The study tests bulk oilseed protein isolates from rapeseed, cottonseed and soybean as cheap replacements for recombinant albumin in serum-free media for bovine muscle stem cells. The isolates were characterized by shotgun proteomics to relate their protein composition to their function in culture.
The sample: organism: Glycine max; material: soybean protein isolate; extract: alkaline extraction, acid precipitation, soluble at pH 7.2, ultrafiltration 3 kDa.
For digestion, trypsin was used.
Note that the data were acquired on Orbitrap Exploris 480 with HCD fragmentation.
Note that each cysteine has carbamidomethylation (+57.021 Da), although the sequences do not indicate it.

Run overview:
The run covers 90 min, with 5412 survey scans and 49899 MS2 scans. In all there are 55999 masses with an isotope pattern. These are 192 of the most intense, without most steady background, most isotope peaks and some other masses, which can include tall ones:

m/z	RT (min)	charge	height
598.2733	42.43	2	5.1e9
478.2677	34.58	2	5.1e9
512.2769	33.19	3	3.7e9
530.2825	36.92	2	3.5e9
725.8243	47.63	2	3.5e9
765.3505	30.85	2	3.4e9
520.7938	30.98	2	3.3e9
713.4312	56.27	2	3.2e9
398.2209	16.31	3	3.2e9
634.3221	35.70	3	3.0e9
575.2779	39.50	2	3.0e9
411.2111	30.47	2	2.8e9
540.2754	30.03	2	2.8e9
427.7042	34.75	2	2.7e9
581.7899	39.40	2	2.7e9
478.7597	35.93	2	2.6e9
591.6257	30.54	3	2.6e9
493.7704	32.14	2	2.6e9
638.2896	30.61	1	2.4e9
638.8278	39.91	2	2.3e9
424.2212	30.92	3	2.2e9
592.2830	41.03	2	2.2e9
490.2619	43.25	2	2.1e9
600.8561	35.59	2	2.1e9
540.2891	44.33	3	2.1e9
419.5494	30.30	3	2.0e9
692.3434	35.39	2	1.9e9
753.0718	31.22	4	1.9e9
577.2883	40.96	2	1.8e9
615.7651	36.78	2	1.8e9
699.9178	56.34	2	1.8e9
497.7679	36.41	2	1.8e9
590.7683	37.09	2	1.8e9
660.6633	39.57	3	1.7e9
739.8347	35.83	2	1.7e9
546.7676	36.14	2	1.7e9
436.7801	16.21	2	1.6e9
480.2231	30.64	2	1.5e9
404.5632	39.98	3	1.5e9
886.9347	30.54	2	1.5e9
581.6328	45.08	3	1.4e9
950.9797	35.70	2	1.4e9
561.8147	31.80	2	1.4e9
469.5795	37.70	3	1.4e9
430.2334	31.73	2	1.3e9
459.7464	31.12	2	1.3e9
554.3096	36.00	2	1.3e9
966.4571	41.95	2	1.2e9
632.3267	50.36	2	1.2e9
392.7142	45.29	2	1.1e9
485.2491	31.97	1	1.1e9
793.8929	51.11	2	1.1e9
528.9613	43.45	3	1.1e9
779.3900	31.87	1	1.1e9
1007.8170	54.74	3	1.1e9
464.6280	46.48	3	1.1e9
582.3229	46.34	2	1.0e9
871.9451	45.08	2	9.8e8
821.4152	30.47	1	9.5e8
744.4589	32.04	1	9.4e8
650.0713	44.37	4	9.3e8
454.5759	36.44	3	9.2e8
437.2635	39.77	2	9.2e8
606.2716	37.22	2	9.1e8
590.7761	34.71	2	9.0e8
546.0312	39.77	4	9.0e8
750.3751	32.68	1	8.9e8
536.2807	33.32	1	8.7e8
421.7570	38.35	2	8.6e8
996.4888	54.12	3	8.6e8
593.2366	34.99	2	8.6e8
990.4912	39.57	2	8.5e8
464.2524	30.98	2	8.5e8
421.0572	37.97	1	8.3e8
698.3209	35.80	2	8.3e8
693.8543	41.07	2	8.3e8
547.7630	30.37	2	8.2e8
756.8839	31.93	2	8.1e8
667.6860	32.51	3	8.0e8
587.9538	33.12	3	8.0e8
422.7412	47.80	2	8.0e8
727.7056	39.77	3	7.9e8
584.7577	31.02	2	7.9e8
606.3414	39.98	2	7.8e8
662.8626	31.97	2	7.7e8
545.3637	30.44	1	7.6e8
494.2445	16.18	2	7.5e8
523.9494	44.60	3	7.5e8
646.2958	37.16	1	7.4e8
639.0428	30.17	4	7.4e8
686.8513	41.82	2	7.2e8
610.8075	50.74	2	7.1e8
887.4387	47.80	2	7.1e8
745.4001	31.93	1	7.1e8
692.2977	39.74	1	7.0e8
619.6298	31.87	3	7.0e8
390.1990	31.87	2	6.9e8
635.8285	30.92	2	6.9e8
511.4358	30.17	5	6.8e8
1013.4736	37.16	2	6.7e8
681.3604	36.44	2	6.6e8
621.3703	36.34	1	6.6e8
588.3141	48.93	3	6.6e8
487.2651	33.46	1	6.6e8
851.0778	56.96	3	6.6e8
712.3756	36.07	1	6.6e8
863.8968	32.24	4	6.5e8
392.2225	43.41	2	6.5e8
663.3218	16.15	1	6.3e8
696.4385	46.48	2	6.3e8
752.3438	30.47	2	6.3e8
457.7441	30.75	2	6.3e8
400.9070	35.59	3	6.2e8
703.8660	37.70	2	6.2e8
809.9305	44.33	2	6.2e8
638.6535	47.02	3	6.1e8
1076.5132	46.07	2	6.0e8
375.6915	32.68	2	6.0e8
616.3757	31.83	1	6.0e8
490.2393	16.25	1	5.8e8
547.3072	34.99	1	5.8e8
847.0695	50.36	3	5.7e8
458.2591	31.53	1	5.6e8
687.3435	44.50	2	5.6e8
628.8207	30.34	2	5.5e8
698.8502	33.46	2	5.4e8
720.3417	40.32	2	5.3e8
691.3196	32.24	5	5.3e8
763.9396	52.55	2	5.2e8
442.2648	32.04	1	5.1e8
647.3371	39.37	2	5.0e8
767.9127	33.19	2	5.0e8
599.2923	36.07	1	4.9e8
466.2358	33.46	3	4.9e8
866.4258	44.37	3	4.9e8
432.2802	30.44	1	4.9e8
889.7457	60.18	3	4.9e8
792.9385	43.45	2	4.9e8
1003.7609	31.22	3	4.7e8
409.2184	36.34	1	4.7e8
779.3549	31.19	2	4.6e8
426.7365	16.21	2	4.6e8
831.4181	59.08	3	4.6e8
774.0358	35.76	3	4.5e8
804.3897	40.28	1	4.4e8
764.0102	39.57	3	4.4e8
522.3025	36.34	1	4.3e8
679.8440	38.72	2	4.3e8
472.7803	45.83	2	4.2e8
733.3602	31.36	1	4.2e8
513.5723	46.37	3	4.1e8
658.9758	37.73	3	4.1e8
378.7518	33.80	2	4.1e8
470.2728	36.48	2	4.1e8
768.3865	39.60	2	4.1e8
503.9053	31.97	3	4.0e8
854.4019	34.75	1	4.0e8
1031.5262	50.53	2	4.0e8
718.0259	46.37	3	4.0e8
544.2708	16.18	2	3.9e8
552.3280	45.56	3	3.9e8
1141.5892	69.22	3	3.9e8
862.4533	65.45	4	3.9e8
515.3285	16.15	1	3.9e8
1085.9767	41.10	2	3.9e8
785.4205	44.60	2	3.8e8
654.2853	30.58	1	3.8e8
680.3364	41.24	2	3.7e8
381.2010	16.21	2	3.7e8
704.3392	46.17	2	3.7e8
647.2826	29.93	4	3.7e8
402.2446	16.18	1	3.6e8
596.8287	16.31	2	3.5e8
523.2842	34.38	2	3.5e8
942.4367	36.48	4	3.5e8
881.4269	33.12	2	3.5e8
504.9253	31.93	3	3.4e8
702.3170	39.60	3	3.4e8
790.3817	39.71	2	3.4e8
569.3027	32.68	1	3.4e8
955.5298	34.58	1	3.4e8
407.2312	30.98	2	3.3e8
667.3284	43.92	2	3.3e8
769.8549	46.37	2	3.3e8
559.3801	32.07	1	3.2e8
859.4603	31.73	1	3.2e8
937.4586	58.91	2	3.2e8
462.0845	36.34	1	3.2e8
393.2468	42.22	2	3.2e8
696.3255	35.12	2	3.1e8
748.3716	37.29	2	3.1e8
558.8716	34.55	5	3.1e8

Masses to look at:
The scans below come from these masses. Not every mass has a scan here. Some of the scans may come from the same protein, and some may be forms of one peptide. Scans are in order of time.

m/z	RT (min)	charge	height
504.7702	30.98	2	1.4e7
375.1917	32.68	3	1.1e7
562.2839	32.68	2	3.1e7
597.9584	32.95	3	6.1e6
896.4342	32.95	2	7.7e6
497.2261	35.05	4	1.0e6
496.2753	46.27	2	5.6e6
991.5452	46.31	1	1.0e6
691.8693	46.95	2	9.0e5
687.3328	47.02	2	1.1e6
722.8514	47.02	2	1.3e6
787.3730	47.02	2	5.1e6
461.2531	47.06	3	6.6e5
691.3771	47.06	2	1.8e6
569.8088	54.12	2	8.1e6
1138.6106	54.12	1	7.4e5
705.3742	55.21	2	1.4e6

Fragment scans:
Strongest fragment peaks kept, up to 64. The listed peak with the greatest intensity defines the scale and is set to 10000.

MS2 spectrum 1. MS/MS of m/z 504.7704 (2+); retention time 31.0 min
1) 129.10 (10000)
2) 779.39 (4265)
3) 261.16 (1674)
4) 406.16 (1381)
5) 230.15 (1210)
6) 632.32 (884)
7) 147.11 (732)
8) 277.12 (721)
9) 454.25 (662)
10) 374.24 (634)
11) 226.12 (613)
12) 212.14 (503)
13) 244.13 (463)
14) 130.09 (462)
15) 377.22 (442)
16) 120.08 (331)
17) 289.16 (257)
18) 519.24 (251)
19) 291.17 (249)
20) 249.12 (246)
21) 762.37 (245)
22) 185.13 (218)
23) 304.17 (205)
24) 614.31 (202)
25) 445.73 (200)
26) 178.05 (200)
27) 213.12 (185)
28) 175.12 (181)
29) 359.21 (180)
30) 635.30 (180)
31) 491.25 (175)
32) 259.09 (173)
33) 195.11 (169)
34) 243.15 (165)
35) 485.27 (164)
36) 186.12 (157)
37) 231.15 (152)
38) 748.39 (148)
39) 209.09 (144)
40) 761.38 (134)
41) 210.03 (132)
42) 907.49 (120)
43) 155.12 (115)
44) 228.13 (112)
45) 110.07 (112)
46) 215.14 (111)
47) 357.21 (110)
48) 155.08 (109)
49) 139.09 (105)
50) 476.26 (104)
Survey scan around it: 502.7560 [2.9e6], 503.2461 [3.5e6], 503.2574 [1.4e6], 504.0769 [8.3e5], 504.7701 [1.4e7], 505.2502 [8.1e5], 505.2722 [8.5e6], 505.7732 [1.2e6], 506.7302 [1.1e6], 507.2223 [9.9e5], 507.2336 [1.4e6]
Peak labels:
120.08 immonium F
129.10 y1-H2O
130.09 y1-NH3
147.11 y1
212.14 b2-H2O
213.12 b2-NH3
228.13 internal IN
230.15 b2
243.15 y2-H2O
244.13 y2-NH3
249.12 internal FE-CO
259.09 internal EE
261.16 y2
277.12 internal FE
357.21 y3-NH3
359.21 b3-H2O
374.24 y3
377.22 b3
406.16 internal FEE
445.73 y7-NH3 2+
454.25 y7 2+
485.27 y4-H2O
519.24 internal FEEI
614.31 y5-H2O
632.32 y5
635.30 b5
748.39 b6
761.38 y6-H2O
762.37 y6-NH3
779.39 y6
907.49 y7
Candidate sequences: {"TKFEEINK": 0.99}
Protein: Beta-conglycinin alpha subunit 1 (CG-3, P0DO16) (or a close relative)

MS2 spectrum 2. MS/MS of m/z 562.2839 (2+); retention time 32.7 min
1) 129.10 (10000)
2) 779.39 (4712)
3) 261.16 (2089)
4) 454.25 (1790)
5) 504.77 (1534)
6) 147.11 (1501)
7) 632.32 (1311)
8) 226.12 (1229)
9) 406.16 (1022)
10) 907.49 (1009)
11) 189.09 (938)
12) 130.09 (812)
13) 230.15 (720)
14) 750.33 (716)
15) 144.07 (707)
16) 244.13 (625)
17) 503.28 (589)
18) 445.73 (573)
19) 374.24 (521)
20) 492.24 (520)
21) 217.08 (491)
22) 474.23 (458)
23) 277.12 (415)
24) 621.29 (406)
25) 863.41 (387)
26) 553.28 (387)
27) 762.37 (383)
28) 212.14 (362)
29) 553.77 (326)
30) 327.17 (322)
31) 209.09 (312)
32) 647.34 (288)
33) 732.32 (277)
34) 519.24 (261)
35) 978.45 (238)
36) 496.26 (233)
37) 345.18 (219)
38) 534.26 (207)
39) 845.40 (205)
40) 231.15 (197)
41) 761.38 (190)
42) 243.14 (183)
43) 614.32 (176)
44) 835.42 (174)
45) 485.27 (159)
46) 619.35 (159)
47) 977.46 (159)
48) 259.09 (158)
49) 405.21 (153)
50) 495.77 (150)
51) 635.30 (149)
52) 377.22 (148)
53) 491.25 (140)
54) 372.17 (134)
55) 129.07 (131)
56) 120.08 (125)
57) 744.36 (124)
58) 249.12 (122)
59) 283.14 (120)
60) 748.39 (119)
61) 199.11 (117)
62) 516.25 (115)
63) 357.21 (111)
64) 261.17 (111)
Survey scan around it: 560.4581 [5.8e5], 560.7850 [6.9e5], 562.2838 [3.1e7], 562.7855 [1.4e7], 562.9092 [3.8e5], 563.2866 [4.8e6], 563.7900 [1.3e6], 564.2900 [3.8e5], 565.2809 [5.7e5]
Relative to scan 1, the neutral mass is about 115.03 Da heavier. Recurring here: scan 1's y1, y2, y3, y5, y6, y7 and y7 2+. Shifted by that mass: scan 1's b2 to 345.18 (b3 here), b3 to 492.24 (b4 here), b5 to 750.33 (b6 here), b6 to 863.41 (b7 here).
Peak labels:
120.08 immonium F
129.10 y1-H2O
130.09 y1-NH3
147.11 y1
189.09 a2
212.14 internal TK-H2O
217.08 b2
230.15 internal TK
243.14 y2-H2O
244.13 y2-NH3
249.12 internal FE-CO
259.09 internal EE
261.16 y2
277.12 internal FE
327.17 b3-H2O
345.18 b3
357.21 y3-NH3
372.17 internal EEI
374.24 y3
377.22 internal TKF
405.21 internal KFE
406.16 internal FEE
445.73 y7-NH3 2+
454.25 y7 2+
474.23 b4-H2O
485.27 y4-H2O
492.24 b4
495.77 y8-H2O 2+
496.26 y8-NH3 2+
503.28 y4
504.77 y8 2+
519.24 internal FEEI
534.26 internal KFEE
553.28 prec-H2O 2+
553.77 prec-NH3 2+
614.32 y5-H2O
621.29 b5
632.32 y5
732.32 b6-H2O
750.33 b6
761.38 y6-H2O
762.37 y6-NH3
779.39 y6
835.42 a7
845.40 b7-H2O
863.41 b7
907.49 y7
977.46 b8
Candidate sequences: {"DTKFEEINK": 0.99}
Protein: Beta-conglycinin alpha subunit 1 (CG-3, P0DO16) (or a close relative)

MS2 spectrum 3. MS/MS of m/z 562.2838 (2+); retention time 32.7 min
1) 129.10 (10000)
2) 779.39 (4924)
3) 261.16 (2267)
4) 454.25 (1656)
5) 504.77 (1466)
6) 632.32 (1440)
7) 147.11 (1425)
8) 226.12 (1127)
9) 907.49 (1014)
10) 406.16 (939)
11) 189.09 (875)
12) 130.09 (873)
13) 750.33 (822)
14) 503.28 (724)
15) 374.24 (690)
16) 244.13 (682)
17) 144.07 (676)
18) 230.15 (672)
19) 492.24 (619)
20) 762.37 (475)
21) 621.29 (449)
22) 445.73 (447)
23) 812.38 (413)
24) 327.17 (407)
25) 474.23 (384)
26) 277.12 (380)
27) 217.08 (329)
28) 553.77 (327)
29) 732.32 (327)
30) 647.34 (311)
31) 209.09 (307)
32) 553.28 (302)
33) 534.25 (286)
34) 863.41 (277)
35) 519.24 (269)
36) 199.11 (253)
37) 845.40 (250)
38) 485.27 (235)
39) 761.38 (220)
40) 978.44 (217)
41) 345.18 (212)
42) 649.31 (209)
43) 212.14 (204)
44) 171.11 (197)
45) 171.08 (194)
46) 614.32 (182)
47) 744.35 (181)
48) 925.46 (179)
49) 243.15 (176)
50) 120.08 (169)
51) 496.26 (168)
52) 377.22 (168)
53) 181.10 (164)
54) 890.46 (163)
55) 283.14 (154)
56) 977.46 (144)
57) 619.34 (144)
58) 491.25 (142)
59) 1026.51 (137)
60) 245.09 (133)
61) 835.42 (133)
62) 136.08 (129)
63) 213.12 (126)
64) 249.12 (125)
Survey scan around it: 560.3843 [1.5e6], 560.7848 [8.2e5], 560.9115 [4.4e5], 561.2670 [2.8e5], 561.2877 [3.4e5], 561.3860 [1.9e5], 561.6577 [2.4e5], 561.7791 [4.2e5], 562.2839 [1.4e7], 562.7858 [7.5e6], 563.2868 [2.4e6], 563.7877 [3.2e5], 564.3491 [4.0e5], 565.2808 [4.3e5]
The same precursor as scan 2 and at about the same time. Recurring here: that scan's y2, y3, y4, y5, y6, y7, y7 2+ and y8 2+.
Peak labels:
120.08 immonium F
129.10 y1-H2O
130.09 y1-NH3
147.11 y1
189.09 a2
212.14 internal TK-H2O
217.08 b2
230.15 internal TK
243.15 y2-H2O
244.13 y2-NH3
249.12 internal FE-CO
261.16 y2
277.12 internal FE
327.17 b3-H2O
345.18 b3
374.24 y3
377.22 internal TKF
406.16 internal FEE
445.73 y7-NH3 2+
454.25 y7 2+
474.23 b4-H2O
485.27 y4-H2O
492.24 b4
496.26 y8-NH3 2+
503.28 y4
504.77 y8 2+
519.24 internal FEEI
534.25 internal KFEE
553.28 prec-H2O 2+
553.77 prec-NH3 2+
614.32 y5-H2O
621.29 b5
632.32 y5
732.32 b6-H2O
750.33 b6
761.38 y6-H2O
762.37 y6-NH3
779.39 y6
835.42 a7
845.40 b7-H2O
863.41 b7
890.46 y7-NH3
907.49 y7
977.46 b8
Candidate sequences: {"DTKFEEINK": 0.99}
Protein: Beta-conglycinin alpha subunit 1 (CG-3, P0DO16) (or a close relative)

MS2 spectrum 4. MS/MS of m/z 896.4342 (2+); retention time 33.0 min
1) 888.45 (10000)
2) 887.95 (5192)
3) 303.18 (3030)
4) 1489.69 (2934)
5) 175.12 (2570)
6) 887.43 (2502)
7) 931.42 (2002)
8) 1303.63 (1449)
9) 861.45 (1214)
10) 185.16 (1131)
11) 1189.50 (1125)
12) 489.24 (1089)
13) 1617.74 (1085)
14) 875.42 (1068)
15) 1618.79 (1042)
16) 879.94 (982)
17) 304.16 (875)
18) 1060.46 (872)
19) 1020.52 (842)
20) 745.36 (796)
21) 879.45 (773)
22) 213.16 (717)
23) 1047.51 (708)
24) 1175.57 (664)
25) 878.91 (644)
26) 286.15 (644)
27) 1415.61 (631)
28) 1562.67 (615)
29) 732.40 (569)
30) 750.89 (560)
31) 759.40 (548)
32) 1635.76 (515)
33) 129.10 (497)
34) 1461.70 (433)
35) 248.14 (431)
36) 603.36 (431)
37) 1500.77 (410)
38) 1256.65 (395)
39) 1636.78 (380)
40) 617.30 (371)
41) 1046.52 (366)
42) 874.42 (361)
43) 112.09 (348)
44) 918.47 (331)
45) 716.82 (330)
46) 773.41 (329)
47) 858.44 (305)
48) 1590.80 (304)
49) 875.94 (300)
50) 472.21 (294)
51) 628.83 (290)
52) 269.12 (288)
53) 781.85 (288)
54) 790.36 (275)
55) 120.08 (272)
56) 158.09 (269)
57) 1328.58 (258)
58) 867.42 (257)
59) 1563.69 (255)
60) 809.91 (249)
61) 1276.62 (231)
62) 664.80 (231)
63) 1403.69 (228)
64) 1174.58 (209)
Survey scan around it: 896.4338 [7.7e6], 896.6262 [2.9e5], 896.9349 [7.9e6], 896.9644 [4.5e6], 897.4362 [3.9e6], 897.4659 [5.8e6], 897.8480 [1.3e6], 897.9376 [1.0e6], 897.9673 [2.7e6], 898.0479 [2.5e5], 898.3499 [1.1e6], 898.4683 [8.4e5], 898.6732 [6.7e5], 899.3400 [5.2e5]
Peak labels:
112.09 immonium R-NH3
120.08 immonium F
158.09 y1-NH3
175.12 y1
185.16 a2
213.16 b2
286.15 y2-NH3
303.18 y2
472.21 y4-NH3
489.24 y4
603.36 b5
617.30 y5
664.80 y11-NH3 2+
716.82 y12 2+
732.40 b6
745.36 y6
781.85 y13-NH3 2+
790.36 y13 2+
861.45 b7
887.43 prec-H2O 2+
918.47 b8
931.42 y8
1047.51 b9
1060.46 y9
1175.57 b10
1189.50 y10
1303.63 b11
1328.58 y11-NH3
1415.61 y12-NH3
1461.70 a13
1489.69 b13
1562.67 y13-NH3
1617.74 b14
Candidate sequences: {"VLFSREEGQ[+0.9840]QQGEQR": 0.80, "VLFSREEGQQ[+0.9840]QGEQR": 0.15}
Protein: Beta-conglycinin alpha subunit 1 (CG-3, P0DO16)

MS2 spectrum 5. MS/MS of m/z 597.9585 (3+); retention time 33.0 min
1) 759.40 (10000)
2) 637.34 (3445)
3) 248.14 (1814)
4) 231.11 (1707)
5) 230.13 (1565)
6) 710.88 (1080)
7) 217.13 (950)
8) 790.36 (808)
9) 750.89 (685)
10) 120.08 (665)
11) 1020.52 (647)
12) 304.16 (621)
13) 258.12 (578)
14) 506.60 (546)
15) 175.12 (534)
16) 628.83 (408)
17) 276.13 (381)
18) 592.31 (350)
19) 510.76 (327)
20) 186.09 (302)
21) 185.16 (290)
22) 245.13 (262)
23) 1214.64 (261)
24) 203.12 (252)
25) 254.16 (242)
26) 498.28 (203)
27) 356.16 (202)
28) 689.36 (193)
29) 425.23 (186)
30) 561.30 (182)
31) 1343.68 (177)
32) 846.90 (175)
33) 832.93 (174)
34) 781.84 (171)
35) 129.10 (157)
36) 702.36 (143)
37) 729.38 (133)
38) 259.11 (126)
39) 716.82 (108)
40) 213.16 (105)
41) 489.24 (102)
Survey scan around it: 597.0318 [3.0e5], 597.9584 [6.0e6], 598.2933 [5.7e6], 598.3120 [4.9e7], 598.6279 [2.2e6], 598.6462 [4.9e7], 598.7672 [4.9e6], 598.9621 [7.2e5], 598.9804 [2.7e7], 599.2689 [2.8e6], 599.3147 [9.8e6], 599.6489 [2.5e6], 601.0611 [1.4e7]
Peak labels:
120.08 immonium F
175.12 y1
185.16 a2
213.16 b2
489.24 y4
716.82 y12 2+
781.84 y13-NH3 2+
790.36 y13 2+
846.90 y14 2+
Candidate sequences: {"VLFSREEGQQQ[+0.9840]GEQR": 0.25, "VLFSREEGQ[+0.9840]QQGEQR": 0.20, "VLFSREEGQQ[+0.9840]QGEQR": 0.20, "VLFSREEGQQQGEQ[+0.9840]R": 0.15}
Protein: Beta-conglycinin alpha subunit 1 (CG-3, P0DO16)

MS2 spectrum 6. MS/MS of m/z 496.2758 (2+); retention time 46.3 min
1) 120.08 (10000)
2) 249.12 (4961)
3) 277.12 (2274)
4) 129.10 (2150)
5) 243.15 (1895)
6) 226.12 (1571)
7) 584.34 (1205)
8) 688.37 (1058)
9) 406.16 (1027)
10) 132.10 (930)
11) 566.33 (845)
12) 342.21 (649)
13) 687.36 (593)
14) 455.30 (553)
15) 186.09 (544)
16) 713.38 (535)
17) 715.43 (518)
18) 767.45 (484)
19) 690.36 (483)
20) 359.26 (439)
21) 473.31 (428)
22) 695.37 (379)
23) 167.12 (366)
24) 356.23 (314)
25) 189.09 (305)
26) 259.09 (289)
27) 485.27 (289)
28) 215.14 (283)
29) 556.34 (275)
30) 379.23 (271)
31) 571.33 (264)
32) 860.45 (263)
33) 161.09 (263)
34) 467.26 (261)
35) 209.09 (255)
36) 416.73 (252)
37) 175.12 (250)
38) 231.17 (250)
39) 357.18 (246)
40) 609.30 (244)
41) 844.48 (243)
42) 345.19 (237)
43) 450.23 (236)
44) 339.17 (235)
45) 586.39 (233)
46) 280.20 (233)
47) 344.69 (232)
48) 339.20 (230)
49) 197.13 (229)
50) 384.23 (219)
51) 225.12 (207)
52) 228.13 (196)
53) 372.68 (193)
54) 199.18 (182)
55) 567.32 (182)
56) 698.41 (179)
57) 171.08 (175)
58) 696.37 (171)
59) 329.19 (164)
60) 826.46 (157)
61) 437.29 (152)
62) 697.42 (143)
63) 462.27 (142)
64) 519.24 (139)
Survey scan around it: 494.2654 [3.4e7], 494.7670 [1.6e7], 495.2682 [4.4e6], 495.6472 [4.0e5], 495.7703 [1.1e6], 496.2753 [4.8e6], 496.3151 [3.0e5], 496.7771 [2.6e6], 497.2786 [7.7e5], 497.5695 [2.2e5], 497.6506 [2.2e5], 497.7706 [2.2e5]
Peak labels:
120.08 immonium F
132.10 y1
228.13 internal IN
231.17 y2
243.15 internal NK
249.12 a2
259.09 internal EE
277.12 b2
339.17 internal EIN-H2O
342.21 internal NKV
356.23 internal INK
357.18 internal EIN
359.26 y3
372.68 b6-NH3 2+
406.16 b3
455.30 y4-H2O
473.31 y4
485.27 internal EINK
519.24 b4
586.39 y5
697.42 y6-H2O
698.41 y6-NH3
715.43 y6
826.46 y7-H2O
844.48 y7
860.45 b7
Candidate sequences: {"FEEINKVL": 0.99}
Protein: Beta-conglycinin alpha subunit 1 (CG-3, P0DO16) (or a close relative)

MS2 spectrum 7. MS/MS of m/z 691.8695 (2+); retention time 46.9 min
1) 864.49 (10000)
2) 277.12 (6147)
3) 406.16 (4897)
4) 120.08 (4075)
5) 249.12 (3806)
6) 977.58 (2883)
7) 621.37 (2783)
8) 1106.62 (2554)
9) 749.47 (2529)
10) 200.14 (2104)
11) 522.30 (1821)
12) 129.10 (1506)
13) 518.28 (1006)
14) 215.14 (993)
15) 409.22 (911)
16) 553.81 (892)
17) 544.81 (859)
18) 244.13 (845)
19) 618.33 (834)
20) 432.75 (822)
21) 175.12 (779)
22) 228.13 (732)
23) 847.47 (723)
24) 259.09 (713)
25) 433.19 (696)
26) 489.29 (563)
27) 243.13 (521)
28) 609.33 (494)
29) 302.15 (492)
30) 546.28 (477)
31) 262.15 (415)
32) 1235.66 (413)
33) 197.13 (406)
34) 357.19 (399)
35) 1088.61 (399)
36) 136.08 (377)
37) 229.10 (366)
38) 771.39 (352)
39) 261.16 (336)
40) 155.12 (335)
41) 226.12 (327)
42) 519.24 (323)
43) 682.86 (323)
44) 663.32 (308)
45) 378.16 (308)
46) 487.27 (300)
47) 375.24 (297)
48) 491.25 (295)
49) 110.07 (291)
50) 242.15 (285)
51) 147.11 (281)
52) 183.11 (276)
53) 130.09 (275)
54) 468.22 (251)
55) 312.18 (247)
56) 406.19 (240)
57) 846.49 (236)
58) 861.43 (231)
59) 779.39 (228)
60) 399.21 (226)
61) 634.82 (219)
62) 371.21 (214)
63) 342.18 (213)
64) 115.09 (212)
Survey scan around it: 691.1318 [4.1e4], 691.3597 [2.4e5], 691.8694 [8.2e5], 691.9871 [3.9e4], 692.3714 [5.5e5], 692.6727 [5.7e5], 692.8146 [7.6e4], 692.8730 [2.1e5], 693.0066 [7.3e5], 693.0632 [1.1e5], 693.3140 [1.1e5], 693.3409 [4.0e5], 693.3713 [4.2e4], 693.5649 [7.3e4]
Against scan 6, this peptide measures about 391.19 Da heavier. Shared peaks include scan 6's b2, b3 and b4. Moved by the same mass: scan 6's y4 to 864.49 (y7 here), y5 to 977.58 (y8 here), y6 to 1106.62 (y9 here), y7 to 1235.66 (y10 here).
Peak labels:
120.08 immonium F
175.12 y1
215.14 internal EI-CO
243.13 internal EI
244.13 internal N[+0.9840]K
249.12 a2
259.09 internal EE
262.15 y2
277.12 b2
375.24 y6 2+
378.16 a3
406.16 b3
409.22 y3
432.75 y7 2+
489.29 y8 2+
491.25 a4
519.24 b4
522.30 y4
544.81 y9-H2O 2+
553.81 y9 2+
609.33 y10-H2O 2+
618.33 y10 2+
621.37 y5
682.86 prec-H2O 2+
749.47 y6
846.49 y7-H2O
847.47 y7-NH3
861.43 b7
864.49 y7
977.58 y8
1088.61 y9-H2O
1106.62 y9
1235.66 y10
Candidate sequences: {"FEEIN[+0.9840]KVLFSR": 0.99}
Protein: Beta-conglycinin alpha subunit 1 (CG-3, P0DO16)

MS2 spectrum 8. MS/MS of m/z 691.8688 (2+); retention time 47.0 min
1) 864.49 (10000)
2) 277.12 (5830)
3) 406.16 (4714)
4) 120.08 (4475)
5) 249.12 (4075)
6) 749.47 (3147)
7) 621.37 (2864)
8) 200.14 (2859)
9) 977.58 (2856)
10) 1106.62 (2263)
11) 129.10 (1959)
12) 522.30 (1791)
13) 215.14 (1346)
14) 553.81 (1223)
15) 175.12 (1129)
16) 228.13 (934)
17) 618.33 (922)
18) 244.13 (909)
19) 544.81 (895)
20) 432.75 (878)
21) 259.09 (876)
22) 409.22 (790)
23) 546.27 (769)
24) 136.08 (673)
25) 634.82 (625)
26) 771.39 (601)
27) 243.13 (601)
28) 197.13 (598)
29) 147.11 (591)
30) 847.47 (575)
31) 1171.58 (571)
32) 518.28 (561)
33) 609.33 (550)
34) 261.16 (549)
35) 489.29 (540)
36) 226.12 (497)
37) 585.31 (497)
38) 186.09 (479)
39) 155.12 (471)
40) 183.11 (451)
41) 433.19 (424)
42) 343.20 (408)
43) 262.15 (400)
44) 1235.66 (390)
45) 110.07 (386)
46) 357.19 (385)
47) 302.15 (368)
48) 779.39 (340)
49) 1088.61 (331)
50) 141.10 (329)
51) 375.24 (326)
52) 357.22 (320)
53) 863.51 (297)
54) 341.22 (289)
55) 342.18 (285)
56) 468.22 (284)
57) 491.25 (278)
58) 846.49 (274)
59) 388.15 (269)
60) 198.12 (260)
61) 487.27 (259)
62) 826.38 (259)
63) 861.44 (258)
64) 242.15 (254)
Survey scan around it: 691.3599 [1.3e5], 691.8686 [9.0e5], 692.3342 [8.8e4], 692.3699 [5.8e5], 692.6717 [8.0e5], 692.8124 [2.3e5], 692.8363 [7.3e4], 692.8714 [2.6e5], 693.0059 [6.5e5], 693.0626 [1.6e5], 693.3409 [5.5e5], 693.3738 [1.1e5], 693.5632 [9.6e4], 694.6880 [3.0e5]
Same precursor as scan 7 and at about the same time. The peaks in common include that scan's y7, y7 2+, y8, y8 2+, y9, y9 2+, y10 and y10 2+.
Peak labels:
120.08 immonium F
175.12 y1
215.14 internal EI-CO
243.13 internal EI
244.13 internal N[+0.9840]K
249.12 a2
259.09 internal EE
262.15 y2
277.12 b2
357.22 internal IN[+0.9840]K
375.24 y6 2+
388.15 b3-H2O
406.16 b3
409.22 y3
432.75 y7 2+
489.29 y8 2+
522.30 y4
544.81 y9-H2O 2+
553.81 y9 2+
609.33 y10-H2O 2+
618.33 y10 2+
621.37 y5
749.47 y6
846.49 y7-H2O
847.47 y7-NH3
861.44 b7
864.49 y7
977.58 y8
1088.61 y9-H2O
1106.62 y9
1235.66 y10
Candidate sequences: {"FEEIN[+0.9840]KVLFSR": 0.99}
Protein: Beta-conglycinin alpha subunit 1 (CG-3, P0DO16)

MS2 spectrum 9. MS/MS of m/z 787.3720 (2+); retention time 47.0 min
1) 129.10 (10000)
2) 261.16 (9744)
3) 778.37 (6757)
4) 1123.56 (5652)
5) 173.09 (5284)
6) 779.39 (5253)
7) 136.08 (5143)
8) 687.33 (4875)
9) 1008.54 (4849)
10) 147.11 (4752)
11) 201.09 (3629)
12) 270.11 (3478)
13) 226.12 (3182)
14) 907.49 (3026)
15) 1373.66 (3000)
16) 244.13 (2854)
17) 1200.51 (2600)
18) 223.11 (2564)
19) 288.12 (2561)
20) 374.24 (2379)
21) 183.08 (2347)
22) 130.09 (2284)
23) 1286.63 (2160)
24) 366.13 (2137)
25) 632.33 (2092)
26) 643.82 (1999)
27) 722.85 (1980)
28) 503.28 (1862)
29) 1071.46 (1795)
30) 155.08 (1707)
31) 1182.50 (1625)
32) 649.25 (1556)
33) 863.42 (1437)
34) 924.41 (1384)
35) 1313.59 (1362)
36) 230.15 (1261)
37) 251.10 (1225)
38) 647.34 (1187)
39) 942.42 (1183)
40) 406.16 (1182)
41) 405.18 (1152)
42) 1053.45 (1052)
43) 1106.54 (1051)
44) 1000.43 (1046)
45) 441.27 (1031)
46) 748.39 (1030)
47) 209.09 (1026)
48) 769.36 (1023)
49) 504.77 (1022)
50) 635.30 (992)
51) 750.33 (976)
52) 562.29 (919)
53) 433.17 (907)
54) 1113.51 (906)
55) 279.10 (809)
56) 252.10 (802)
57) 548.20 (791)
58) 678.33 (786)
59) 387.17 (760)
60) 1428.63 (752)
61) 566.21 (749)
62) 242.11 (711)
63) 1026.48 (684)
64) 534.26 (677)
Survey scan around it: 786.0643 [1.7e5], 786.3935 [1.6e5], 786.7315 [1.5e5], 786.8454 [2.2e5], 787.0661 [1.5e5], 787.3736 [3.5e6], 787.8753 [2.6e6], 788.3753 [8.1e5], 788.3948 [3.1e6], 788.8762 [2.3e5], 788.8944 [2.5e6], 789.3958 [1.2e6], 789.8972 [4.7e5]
Against scan 2, the neutral mass is about 450.18 Da heavier. Shared peaks include that scan's y1, y2, y3, y4, y5, y6, y7 and y8 2+. Moved by the same mass: scan 2's b4 to 942.42 (b8 here), b5 to 1071.46 (b9 here), b6 to 1200.51 (b10 here), b7 to 1313.59 (b11 here).
Peak labels:
129.10 y1-H2O
130.09 y1-NH3
136.08 immonium Y
147.11 y1
173.09 a2
183.08 b2-H2O
201.09 b2
223.11 internal SY-CO
230.15 internal TK
244.13 y2-NH3
251.10 internal SY
261.16 y2
270.11 b3-H2O
279.10 internal YD
288.12 b3
366.13 internal SYD
374.24 y3
406.16 internal FEE
433.17 b4-H2O
503.28 y4
504.77 y8 2+
534.26 internal KFEE
548.20 b5-H2O
562.29 y9 2+
566.21 b5
632.33 y5
635.30 y10-NH3 2+
643.82 y10 2+
649.25 b6-H2O
678.33 y11-H2O 2+
687.33 y11 2+
722.85 y12 2+
778.37 prec-H2O 2+
779.39 y6
907.49 y7
924.41 b8-H2O
942.42 b8
1008.54 y8
1053.45 b9-H2O
1071.46 b9
1106.54 y9-NH3
1123.56 y9
1182.50 b10-H2O
1200.51 b10
1286.63 y10
1313.59 b11
1373.66 y11
Candidate sequences: {"EASYDTKFEEINK": 0.99}
Protein: Beta-conglycinin alpha subunit 1 (CG-3, P0DO16) (or a close relative)

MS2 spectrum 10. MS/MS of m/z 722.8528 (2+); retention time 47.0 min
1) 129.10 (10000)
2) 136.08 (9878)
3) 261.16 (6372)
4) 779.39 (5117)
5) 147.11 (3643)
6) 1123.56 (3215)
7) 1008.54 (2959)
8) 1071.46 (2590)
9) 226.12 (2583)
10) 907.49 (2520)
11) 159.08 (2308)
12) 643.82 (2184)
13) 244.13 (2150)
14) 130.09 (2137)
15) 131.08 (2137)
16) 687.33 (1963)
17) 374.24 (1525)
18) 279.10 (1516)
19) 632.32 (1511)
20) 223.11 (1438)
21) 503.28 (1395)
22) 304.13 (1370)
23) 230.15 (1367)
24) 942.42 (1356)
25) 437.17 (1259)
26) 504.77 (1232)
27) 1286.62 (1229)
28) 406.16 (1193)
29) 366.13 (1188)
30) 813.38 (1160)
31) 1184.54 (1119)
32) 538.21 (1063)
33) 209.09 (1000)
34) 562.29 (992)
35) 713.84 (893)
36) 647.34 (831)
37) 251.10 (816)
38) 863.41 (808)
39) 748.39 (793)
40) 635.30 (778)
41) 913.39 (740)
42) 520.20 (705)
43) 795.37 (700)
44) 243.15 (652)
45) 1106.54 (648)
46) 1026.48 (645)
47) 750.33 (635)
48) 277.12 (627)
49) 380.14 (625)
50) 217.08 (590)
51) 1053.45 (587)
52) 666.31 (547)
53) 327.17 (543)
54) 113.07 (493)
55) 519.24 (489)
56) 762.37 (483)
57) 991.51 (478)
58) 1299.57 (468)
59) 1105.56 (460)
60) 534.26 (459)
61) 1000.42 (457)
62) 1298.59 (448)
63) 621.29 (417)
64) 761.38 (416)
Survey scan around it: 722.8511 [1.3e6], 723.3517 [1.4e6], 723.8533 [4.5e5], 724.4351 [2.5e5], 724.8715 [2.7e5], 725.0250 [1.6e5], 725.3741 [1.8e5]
Compared with scan 9, the neutral mass is about 129.04 Da lighter. The two peak together, so the shorter may have broken off the longer in the ion source. Shared peaks include that scan's y7, y8, y8 2+, y9, y9 2+, y10, y10 2+ and y11 2+. Moved by the same mass: that scan's b3 to 159.08 (b2 here), b5 to 437.17 (b4 here), b8 to 813.38 (b7 here), b9 to 942.42 (b8 here), b10 to 1071.46 (b9 here).
Peak labels:
129.10 y1-H2O
130.09 y1-NH3
131.08 a2
136.08 immonium Y
147.11 y1
159.08 b2
217.08 internal DT
223.11 internal SY-CO
230.15 internal TK
243.15 y2-H2O
244.13 y2-NH3
251.10 internal SY
261.16 y2
277.12 internal FE
279.10 internal YD
304.13 b3-H2O
366.13 internal SYD
374.24 y3
380.14 internal YDT
406.16 internal FEE
437.17 b4
503.28 y4
504.77 y8 2+
519.24 internal FEEI
520.20 b5-H2O
534.26 internal KFEE
538.21 b5
562.29 y9 2+
632.32 y5
635.30 y10-NH3 2+
643.82 y10 2+
666.31 b6
687.33 y11 2+
713.84 prec-H2O 2+
761.38 y6-H2O
762.37 y6-NH3
779.39 y6
795.37 b7-H2O
813.38 b7
907.49 y7
942.42 b8
991.51 y8-NH3
1008.54 y8
1053.45 b9-H2O
1071.46 b9
1105.56 y9-H2O
1106.54 y9-NH3
1123.56 y9
1184.54 b10
1286.62 y10
1298.59 b11
Candidate sequences: {"ASYDTKFEEINK": 0.99}
Protein: Beta-conglycinin alpha subunit 1 (CG-3, P0DO16) (or a close relative)

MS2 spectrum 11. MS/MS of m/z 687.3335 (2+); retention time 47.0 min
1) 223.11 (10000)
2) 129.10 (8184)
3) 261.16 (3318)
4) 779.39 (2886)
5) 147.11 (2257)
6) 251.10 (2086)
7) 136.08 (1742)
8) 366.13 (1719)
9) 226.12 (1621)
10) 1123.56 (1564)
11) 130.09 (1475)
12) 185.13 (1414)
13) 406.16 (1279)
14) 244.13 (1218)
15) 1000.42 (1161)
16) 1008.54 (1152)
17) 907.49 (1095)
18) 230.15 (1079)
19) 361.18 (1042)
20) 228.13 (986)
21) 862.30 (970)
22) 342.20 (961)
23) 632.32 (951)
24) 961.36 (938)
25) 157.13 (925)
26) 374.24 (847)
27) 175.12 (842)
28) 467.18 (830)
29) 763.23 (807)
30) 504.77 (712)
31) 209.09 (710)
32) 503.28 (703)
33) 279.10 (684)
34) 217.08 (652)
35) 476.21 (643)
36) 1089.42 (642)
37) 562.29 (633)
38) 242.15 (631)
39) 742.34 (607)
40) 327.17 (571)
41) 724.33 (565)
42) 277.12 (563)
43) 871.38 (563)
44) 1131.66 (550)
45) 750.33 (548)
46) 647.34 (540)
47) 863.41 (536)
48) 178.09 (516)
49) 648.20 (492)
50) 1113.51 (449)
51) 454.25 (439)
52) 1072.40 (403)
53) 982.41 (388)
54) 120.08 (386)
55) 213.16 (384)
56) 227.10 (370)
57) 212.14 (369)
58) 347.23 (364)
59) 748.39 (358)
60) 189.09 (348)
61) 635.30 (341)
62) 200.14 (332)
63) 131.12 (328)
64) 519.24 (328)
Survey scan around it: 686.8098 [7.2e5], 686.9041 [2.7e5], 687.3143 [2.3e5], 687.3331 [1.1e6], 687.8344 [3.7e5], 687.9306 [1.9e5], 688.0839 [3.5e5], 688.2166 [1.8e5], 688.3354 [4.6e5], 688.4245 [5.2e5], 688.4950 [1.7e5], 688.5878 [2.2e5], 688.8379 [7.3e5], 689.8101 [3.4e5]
Compared with scan 10, the neutral mass is about 71.04 Da lighter. The two peak together, so the shorter may have broken off the longer in the ion source. Shared peaks include scan 10's y4, y5, y6, y7, y8, y8 2+, y9 and y9 2+. Moved by the same mass: that scan's b4 to 366.13 (b3 here), b5 to 467.18 (b4 here), b7 to 742.34 (b6 here), b8 to 871.38 (b7 here), b9 to 1000.42 (b8 here).
Peak labels:
120.08 immonium F
129.10 y1-H2O
130.09 y1-NH3
136.08 immonium Y
147.11 y1
189.09 internal DT-CO
200.14 internal IN-CO
212.14 internal TK-H2O
217.08 internal DT
223.11 a2
228.13 internal IN
230.15 internal TK
244.13 y2-NH3
251.10 b2
261.16 y2
277.12 internal FE
279.10 internal YD
366.13 b3
374.24 y3
406.16 internal FEE
454.25 y7 2+
467.18 b4
503.28 y4
504.77 y8 2+
519.24 internal FEEI
562.29 y9 2+
632.32 y5
635.30 y10-NH3 2+
724.33 b6-H2O
742.34 b6
779.39 y6
871.38 b7
907.49 y7
982.41 b8-H2O
1000.42 b8
1008.54 y8
1113.51 b9
1123.56 y9
Candidate sequences: {"SYDTKFEEINK": 0.99}
Protein: Beta-conglycinin alpha subunit 1 (CG-3, P0DO16) (or a close relative)

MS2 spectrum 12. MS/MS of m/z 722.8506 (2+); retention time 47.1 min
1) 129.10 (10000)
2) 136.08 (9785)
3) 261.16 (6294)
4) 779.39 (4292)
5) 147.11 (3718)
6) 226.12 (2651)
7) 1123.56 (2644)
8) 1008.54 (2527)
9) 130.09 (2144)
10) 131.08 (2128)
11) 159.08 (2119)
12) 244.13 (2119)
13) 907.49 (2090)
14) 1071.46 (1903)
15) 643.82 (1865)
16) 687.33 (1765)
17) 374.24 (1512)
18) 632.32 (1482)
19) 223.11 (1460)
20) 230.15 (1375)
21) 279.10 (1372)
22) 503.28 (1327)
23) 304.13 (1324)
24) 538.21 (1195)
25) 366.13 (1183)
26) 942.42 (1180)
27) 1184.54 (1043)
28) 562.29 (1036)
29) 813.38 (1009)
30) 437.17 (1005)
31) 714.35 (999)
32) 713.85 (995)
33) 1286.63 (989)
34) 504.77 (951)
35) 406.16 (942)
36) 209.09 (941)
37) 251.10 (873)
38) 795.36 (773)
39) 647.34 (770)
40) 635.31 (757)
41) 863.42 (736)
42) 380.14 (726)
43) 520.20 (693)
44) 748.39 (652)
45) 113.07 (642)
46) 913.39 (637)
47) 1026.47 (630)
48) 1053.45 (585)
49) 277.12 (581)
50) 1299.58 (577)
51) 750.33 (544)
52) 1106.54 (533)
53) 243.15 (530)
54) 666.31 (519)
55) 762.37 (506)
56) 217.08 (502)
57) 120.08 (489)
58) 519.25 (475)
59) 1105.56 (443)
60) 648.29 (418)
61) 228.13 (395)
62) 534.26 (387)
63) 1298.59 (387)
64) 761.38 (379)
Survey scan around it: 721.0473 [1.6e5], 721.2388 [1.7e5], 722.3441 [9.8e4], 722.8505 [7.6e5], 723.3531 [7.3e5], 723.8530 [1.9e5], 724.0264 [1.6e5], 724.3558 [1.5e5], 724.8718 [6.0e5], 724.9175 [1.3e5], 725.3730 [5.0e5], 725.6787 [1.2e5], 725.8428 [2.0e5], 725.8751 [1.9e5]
Same precursor as scan 10 and at about the same time. Recurring here: scan 10's y7, y8, y8 2+, y9, y9 2+, y10, y10 2+ and y11 2+.
Peak labels:
120.08 immonium F
129.10 y1-H2O
130.09 y1-NH3
131.08 a2
136.08 immonium Y
147.11 y1
159.08 b2
217.08 internal DT
223.11 internal SY-CO
228.13 internal IN
230.15 internal TK
243.15 y2-H2O
244.13 y2-NH3
251.10 internal SY
261.16 y2
277.12 internal FE
279.10 internal YD
304.13 b3-H2O
366.13 internal SYD
374.24 y3
380.14 internal YDT
406.16 internal FEE
437.17 b4
503.28 y4
504.77 y8 2+
519.25 internal FEEI
520.20 b5-H2O
534.26 internal KFEE
538.21 b5
562.29 y9 2+
632.32 y5
635.31 y10-NH3 2+
643.82 y10 2+
648.29 b6-H2O
666.31 b6
687.33 y11 2+
713.85 prec-H2O 2+
714.35 prec-H2O 2+ 13C
761.38 y6-H2O
762.37 y6-NH3
779.39 y6
795.36 b7-H2O
813.38 b7
907.49 y7
942.42 b8
1008.54 y8
1053.45 b9-H2O
1071.46 b9
1105.56 y9-H2O
1106.54 y9-NH3
1123.56 y9
1184.54 b10
1286.63 y10
1298.59 b11
Candidate sequences: {"ASYDTKFEEINK": 0.99}
Protein: Beta-conglycinin alpha subunit 1 (CG-3, P0DO16) (or a close relative)

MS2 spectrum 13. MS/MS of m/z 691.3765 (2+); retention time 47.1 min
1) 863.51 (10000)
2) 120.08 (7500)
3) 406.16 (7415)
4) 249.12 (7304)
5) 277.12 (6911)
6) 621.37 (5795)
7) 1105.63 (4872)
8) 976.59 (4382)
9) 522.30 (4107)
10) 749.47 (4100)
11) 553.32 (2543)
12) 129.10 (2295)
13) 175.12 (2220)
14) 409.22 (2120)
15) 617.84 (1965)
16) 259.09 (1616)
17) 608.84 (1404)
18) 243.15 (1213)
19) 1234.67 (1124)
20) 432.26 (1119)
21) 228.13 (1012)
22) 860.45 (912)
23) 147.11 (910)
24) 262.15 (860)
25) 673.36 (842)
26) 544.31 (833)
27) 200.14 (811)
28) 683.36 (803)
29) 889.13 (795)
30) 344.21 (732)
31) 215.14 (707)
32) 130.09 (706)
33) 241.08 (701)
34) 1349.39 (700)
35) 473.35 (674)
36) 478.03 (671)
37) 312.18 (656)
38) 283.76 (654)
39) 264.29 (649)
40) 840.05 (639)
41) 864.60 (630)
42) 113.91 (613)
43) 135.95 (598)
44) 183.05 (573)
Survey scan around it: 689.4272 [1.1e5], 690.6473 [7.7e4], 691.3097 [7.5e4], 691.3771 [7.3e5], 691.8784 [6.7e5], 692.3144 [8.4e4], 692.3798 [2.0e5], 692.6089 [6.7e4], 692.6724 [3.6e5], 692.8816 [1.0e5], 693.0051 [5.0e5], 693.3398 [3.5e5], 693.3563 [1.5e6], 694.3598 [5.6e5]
Relative to scan 8, the neutral mass is about 0.98 Da lighter. Shared peaks include that scan's b2, b3, y1, y2, y3, y4, y5 and y6. Shifted by that mass, divided by the ion's charge: that scan's b7 to 860.45, y7 to 863.51, y7 2+ to 432.26, y8 to 976.59, y9 to 1105.63.
Peak labels:
120.08 immonium F
175.12 y1
200.14 internal IN-CO
228.13 internal IN
241.08 internal EE-H2O
243.15 internal NK
249.12 a2
259.09 internal EE
262.15 y2
277.12 b2
406.16 b3
409.22 y3
432.26 y7 2+
522.30 y4
544.31 y9-H2O 2+
553.32 y9 2+
608.84 y10-H2O 2+
617.84 y10 2+
621.37 y5
749.47 y6
860.45 b7
863.51 y7
976.59 y8
1105.63 y9
1234.67 y10
Candidate sequences: {"FEEINKVLFSR": 0.99}
Protein: Beta-conglycinin alpha subunit 1 (CG-3, P0DO16)

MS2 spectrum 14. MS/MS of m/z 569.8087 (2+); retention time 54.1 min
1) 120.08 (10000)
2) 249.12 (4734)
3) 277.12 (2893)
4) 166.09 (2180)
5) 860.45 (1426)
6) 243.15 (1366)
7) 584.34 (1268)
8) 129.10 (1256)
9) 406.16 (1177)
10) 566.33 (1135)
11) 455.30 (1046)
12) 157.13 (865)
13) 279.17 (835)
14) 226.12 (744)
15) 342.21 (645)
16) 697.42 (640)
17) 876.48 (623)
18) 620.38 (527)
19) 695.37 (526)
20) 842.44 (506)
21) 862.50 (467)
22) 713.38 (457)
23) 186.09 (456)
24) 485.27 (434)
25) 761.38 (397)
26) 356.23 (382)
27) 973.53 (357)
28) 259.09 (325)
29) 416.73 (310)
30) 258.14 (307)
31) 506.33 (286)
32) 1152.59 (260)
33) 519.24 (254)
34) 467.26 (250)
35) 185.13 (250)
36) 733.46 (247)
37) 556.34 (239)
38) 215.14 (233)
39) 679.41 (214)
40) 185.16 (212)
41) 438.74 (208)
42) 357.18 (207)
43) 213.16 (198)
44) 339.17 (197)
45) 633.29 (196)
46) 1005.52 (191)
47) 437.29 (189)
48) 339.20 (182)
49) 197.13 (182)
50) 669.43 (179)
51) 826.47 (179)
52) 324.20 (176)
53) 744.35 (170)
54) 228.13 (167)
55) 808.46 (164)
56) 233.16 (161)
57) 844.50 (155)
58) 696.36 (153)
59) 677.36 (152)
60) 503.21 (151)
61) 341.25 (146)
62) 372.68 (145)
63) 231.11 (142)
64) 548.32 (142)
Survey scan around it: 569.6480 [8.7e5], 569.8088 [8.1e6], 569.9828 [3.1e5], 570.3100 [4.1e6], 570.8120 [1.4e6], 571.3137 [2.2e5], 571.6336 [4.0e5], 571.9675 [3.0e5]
Relative to scan 6, this peptide measures about 147.07 Da heavier. Recurring here: that scan's b2, b3, b4 and b7. Shifted by that mass: that scan's y1 to 279.17 (y2 here), y3 to 506.33 (y4 here), y4 to 620.38 (y5 here), y5 to 733.46 (y6 here), y6 to 862.50 (y7 here).
Peak labels:
120.08 immonium F
166.09 y1
185.16 internal VL-CO
213.16 internal VL
228.13 internal IN
243.15 internal NK
249.12 a2
259.09 internal EE
277.12 b2
279.17 y2
339.17 internal EIN-H2O
341.25 internal KVL
342.21 internal NKV
356.23 internal INK
357.18 internal EIN
372.68 b6-NH3 2+
406.16 b3
455.30 internal INKV
485.27 internal EINK
506.33 y4
519.24 b4
620.38 y5
633.29 b5
733.46 y6
744.35 b6-NH3
761.38 b6
842.44 b7-H2O
844.50 y7-H2O
860.45 b7
862.50 y7
973.53 b8
Candidate sequences: {"FEEINKVLF": 0.99}
Protein: Beta-conglycinin alpha subunit 1 (CG-3, P0DO16) (or a close relative)

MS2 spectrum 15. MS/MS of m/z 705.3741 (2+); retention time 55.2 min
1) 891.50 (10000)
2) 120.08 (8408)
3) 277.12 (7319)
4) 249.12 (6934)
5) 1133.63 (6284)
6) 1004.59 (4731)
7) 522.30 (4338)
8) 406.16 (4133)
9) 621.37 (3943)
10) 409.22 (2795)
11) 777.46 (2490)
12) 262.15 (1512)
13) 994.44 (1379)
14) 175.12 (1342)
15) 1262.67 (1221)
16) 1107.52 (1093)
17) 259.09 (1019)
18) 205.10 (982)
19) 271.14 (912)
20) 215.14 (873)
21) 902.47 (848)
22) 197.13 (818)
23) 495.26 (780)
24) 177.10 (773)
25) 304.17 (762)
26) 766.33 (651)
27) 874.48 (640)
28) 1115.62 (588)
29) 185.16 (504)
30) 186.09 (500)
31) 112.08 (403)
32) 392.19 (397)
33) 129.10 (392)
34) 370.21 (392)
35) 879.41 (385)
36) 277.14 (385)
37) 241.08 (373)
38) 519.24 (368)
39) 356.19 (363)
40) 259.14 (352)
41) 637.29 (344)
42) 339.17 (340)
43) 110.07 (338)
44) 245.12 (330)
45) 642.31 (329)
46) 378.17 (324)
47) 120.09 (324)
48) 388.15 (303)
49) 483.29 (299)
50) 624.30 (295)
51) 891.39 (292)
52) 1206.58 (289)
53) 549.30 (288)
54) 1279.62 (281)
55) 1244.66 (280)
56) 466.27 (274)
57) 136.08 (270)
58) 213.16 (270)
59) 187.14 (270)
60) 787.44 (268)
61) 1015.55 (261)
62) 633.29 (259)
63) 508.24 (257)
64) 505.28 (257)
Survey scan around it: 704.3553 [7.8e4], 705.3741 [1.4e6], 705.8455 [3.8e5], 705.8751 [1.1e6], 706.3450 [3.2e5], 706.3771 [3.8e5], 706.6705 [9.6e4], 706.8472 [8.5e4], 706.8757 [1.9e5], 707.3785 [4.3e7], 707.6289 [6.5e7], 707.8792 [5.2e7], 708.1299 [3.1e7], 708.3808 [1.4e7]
Compared with scan 13, the neutral mass is about 28.00 Da heavier. Shared peaks include scan 13's b2, b3, y1, y2, y3, y4 and y5. Moved by the same mass: that scan's y6 to 777.46, y7 to 891.50, y8 to 1004.59, y9 to 1133.63, y10 to 1262.67.
Peak labels:
120.08 immonium F
175.12 y1
185.16 internal VL-CO
213.16 internal VL
241.08 internal EE-H2O
245.12 y2-NH3
249.12 a2
259.09 internal EE
262.15 y2
271.14 internal NK[+27.9949]
277.12 b2
370.21 internal NK[+27.9949]V
378.17 a3
388.15 b3-H2O
392.19 y3-NH3
406.16 b3
409.22 y3
483.29 internal INK[+27.9949]V
505.28 y4-NH3
519.24 b4
522.30 y4
621.37 y5
633.29 b5
777.46 y6
874.48 y7-NH3
891.50 y7
1004.59 y8
1115.62 y9-H2O
1133.63 y9
1244.66 y10-H2O
1262.67 y10
Candidate sequences: {"FEEINK[+27.9949]VLFSR": 0.90}
Protein: Beta-conglycinin alpha subunit 1 (CG-3, P0DO16)

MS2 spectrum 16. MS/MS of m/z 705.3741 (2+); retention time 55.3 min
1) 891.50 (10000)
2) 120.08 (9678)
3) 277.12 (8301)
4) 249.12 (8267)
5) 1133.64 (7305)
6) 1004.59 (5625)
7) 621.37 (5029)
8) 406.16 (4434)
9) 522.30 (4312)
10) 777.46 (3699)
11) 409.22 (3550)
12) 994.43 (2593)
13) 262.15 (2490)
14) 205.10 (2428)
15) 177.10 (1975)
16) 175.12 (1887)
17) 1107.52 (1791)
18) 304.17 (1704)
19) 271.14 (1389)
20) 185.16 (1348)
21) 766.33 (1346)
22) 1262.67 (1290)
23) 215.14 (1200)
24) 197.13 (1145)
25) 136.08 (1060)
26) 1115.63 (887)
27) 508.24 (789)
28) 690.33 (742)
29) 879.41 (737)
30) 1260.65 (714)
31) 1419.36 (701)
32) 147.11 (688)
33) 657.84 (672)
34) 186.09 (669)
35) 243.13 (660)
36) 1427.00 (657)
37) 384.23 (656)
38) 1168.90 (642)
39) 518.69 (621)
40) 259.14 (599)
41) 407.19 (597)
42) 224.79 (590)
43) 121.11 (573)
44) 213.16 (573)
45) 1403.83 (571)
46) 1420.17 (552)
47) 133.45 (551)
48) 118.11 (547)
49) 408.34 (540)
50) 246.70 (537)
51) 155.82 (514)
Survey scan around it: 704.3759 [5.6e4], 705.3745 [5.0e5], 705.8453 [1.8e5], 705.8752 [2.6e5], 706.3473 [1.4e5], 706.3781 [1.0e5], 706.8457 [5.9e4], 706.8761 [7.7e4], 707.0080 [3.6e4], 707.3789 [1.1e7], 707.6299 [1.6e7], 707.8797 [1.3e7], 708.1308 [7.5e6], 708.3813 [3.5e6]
Same precursor as scan 15 and at about the same time. Shared peaks include scan 15's y3, y4, y5, y6, y7, y8, y9 and y10.
Peak labels:
120.08 immonium F
175.12 y1
185.16 internal VL-CO
213.16 internal VL
215.14 internal EI-CO
243.13 internal EI
249.12 a2
262.15 y2
271.14 internal NK[+27.9949]
277.12 b2
384.23 internal INK[+27.9949]
406.16 b3
409.22 y3
522.30 y4
621.37 y5
777.46 y6
891.50 y7
1004.59 y8
1115.63 y9-H2O
1133.64 y9
1262.67 y10
Candidate sequences: {"FEEINK[+27.9949]VLFSR": 0.90}
Protein: Beta-conglycinin alpha subunit 1 (CG-3, P0DO16)

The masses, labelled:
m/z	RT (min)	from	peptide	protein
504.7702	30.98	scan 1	TKFEEINK	CG-3 (or a close relative)
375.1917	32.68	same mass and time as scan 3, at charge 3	DTKFEEINK	CG-3 (or a close relative)
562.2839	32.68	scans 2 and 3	DTKFEEINK	CG-3 (or a close relative)
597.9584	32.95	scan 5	VLFSREEGQQQ[+0.9840]GEQR (site uncertain)	CG-3
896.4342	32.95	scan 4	VLFSREEGQ[+0.9840]QQGEQR (site uncertain)	CG-3
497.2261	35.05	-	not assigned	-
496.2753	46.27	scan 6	FEEINKVL	CG-3 (or a close relative)
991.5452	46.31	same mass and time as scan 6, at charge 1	FEEINKVL	CG-3 (or a close relative)
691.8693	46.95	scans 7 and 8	FEEIN[+0.9840]KVLFSR	CG-3
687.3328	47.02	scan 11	SYDTKFEEINK	CG-3 (or a close relative)
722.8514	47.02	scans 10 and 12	ASYDTKFEEINK	CG-3 (or a close relative)
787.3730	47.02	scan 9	EASYDTKFEEINK	CG-3 (or a close relative)
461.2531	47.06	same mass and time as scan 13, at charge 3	FEEINKVLFSR	CG-3
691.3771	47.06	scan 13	FEEINKVLFSR	CG-3
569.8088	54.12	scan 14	FEEINKVLF	CG-3 (or a close relative)
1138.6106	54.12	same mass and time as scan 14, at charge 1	FEEINKVLF	CG-3 (or a close relative)
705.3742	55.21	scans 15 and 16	FEEINK[+27.9949]VLFSR	CG-3

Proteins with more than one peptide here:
- Scans 1, 2, 3, 4, 5, 6, 7, 8, 9, 10, 11, 12, 13, 14, 15 and 16: 9 peptides of Beta-conglycinin alpha subunit 1 (CG-3, P0DO16). These scans cover residues 343-370 of its 605 residues. 7 of the peptides could also come from a close relative.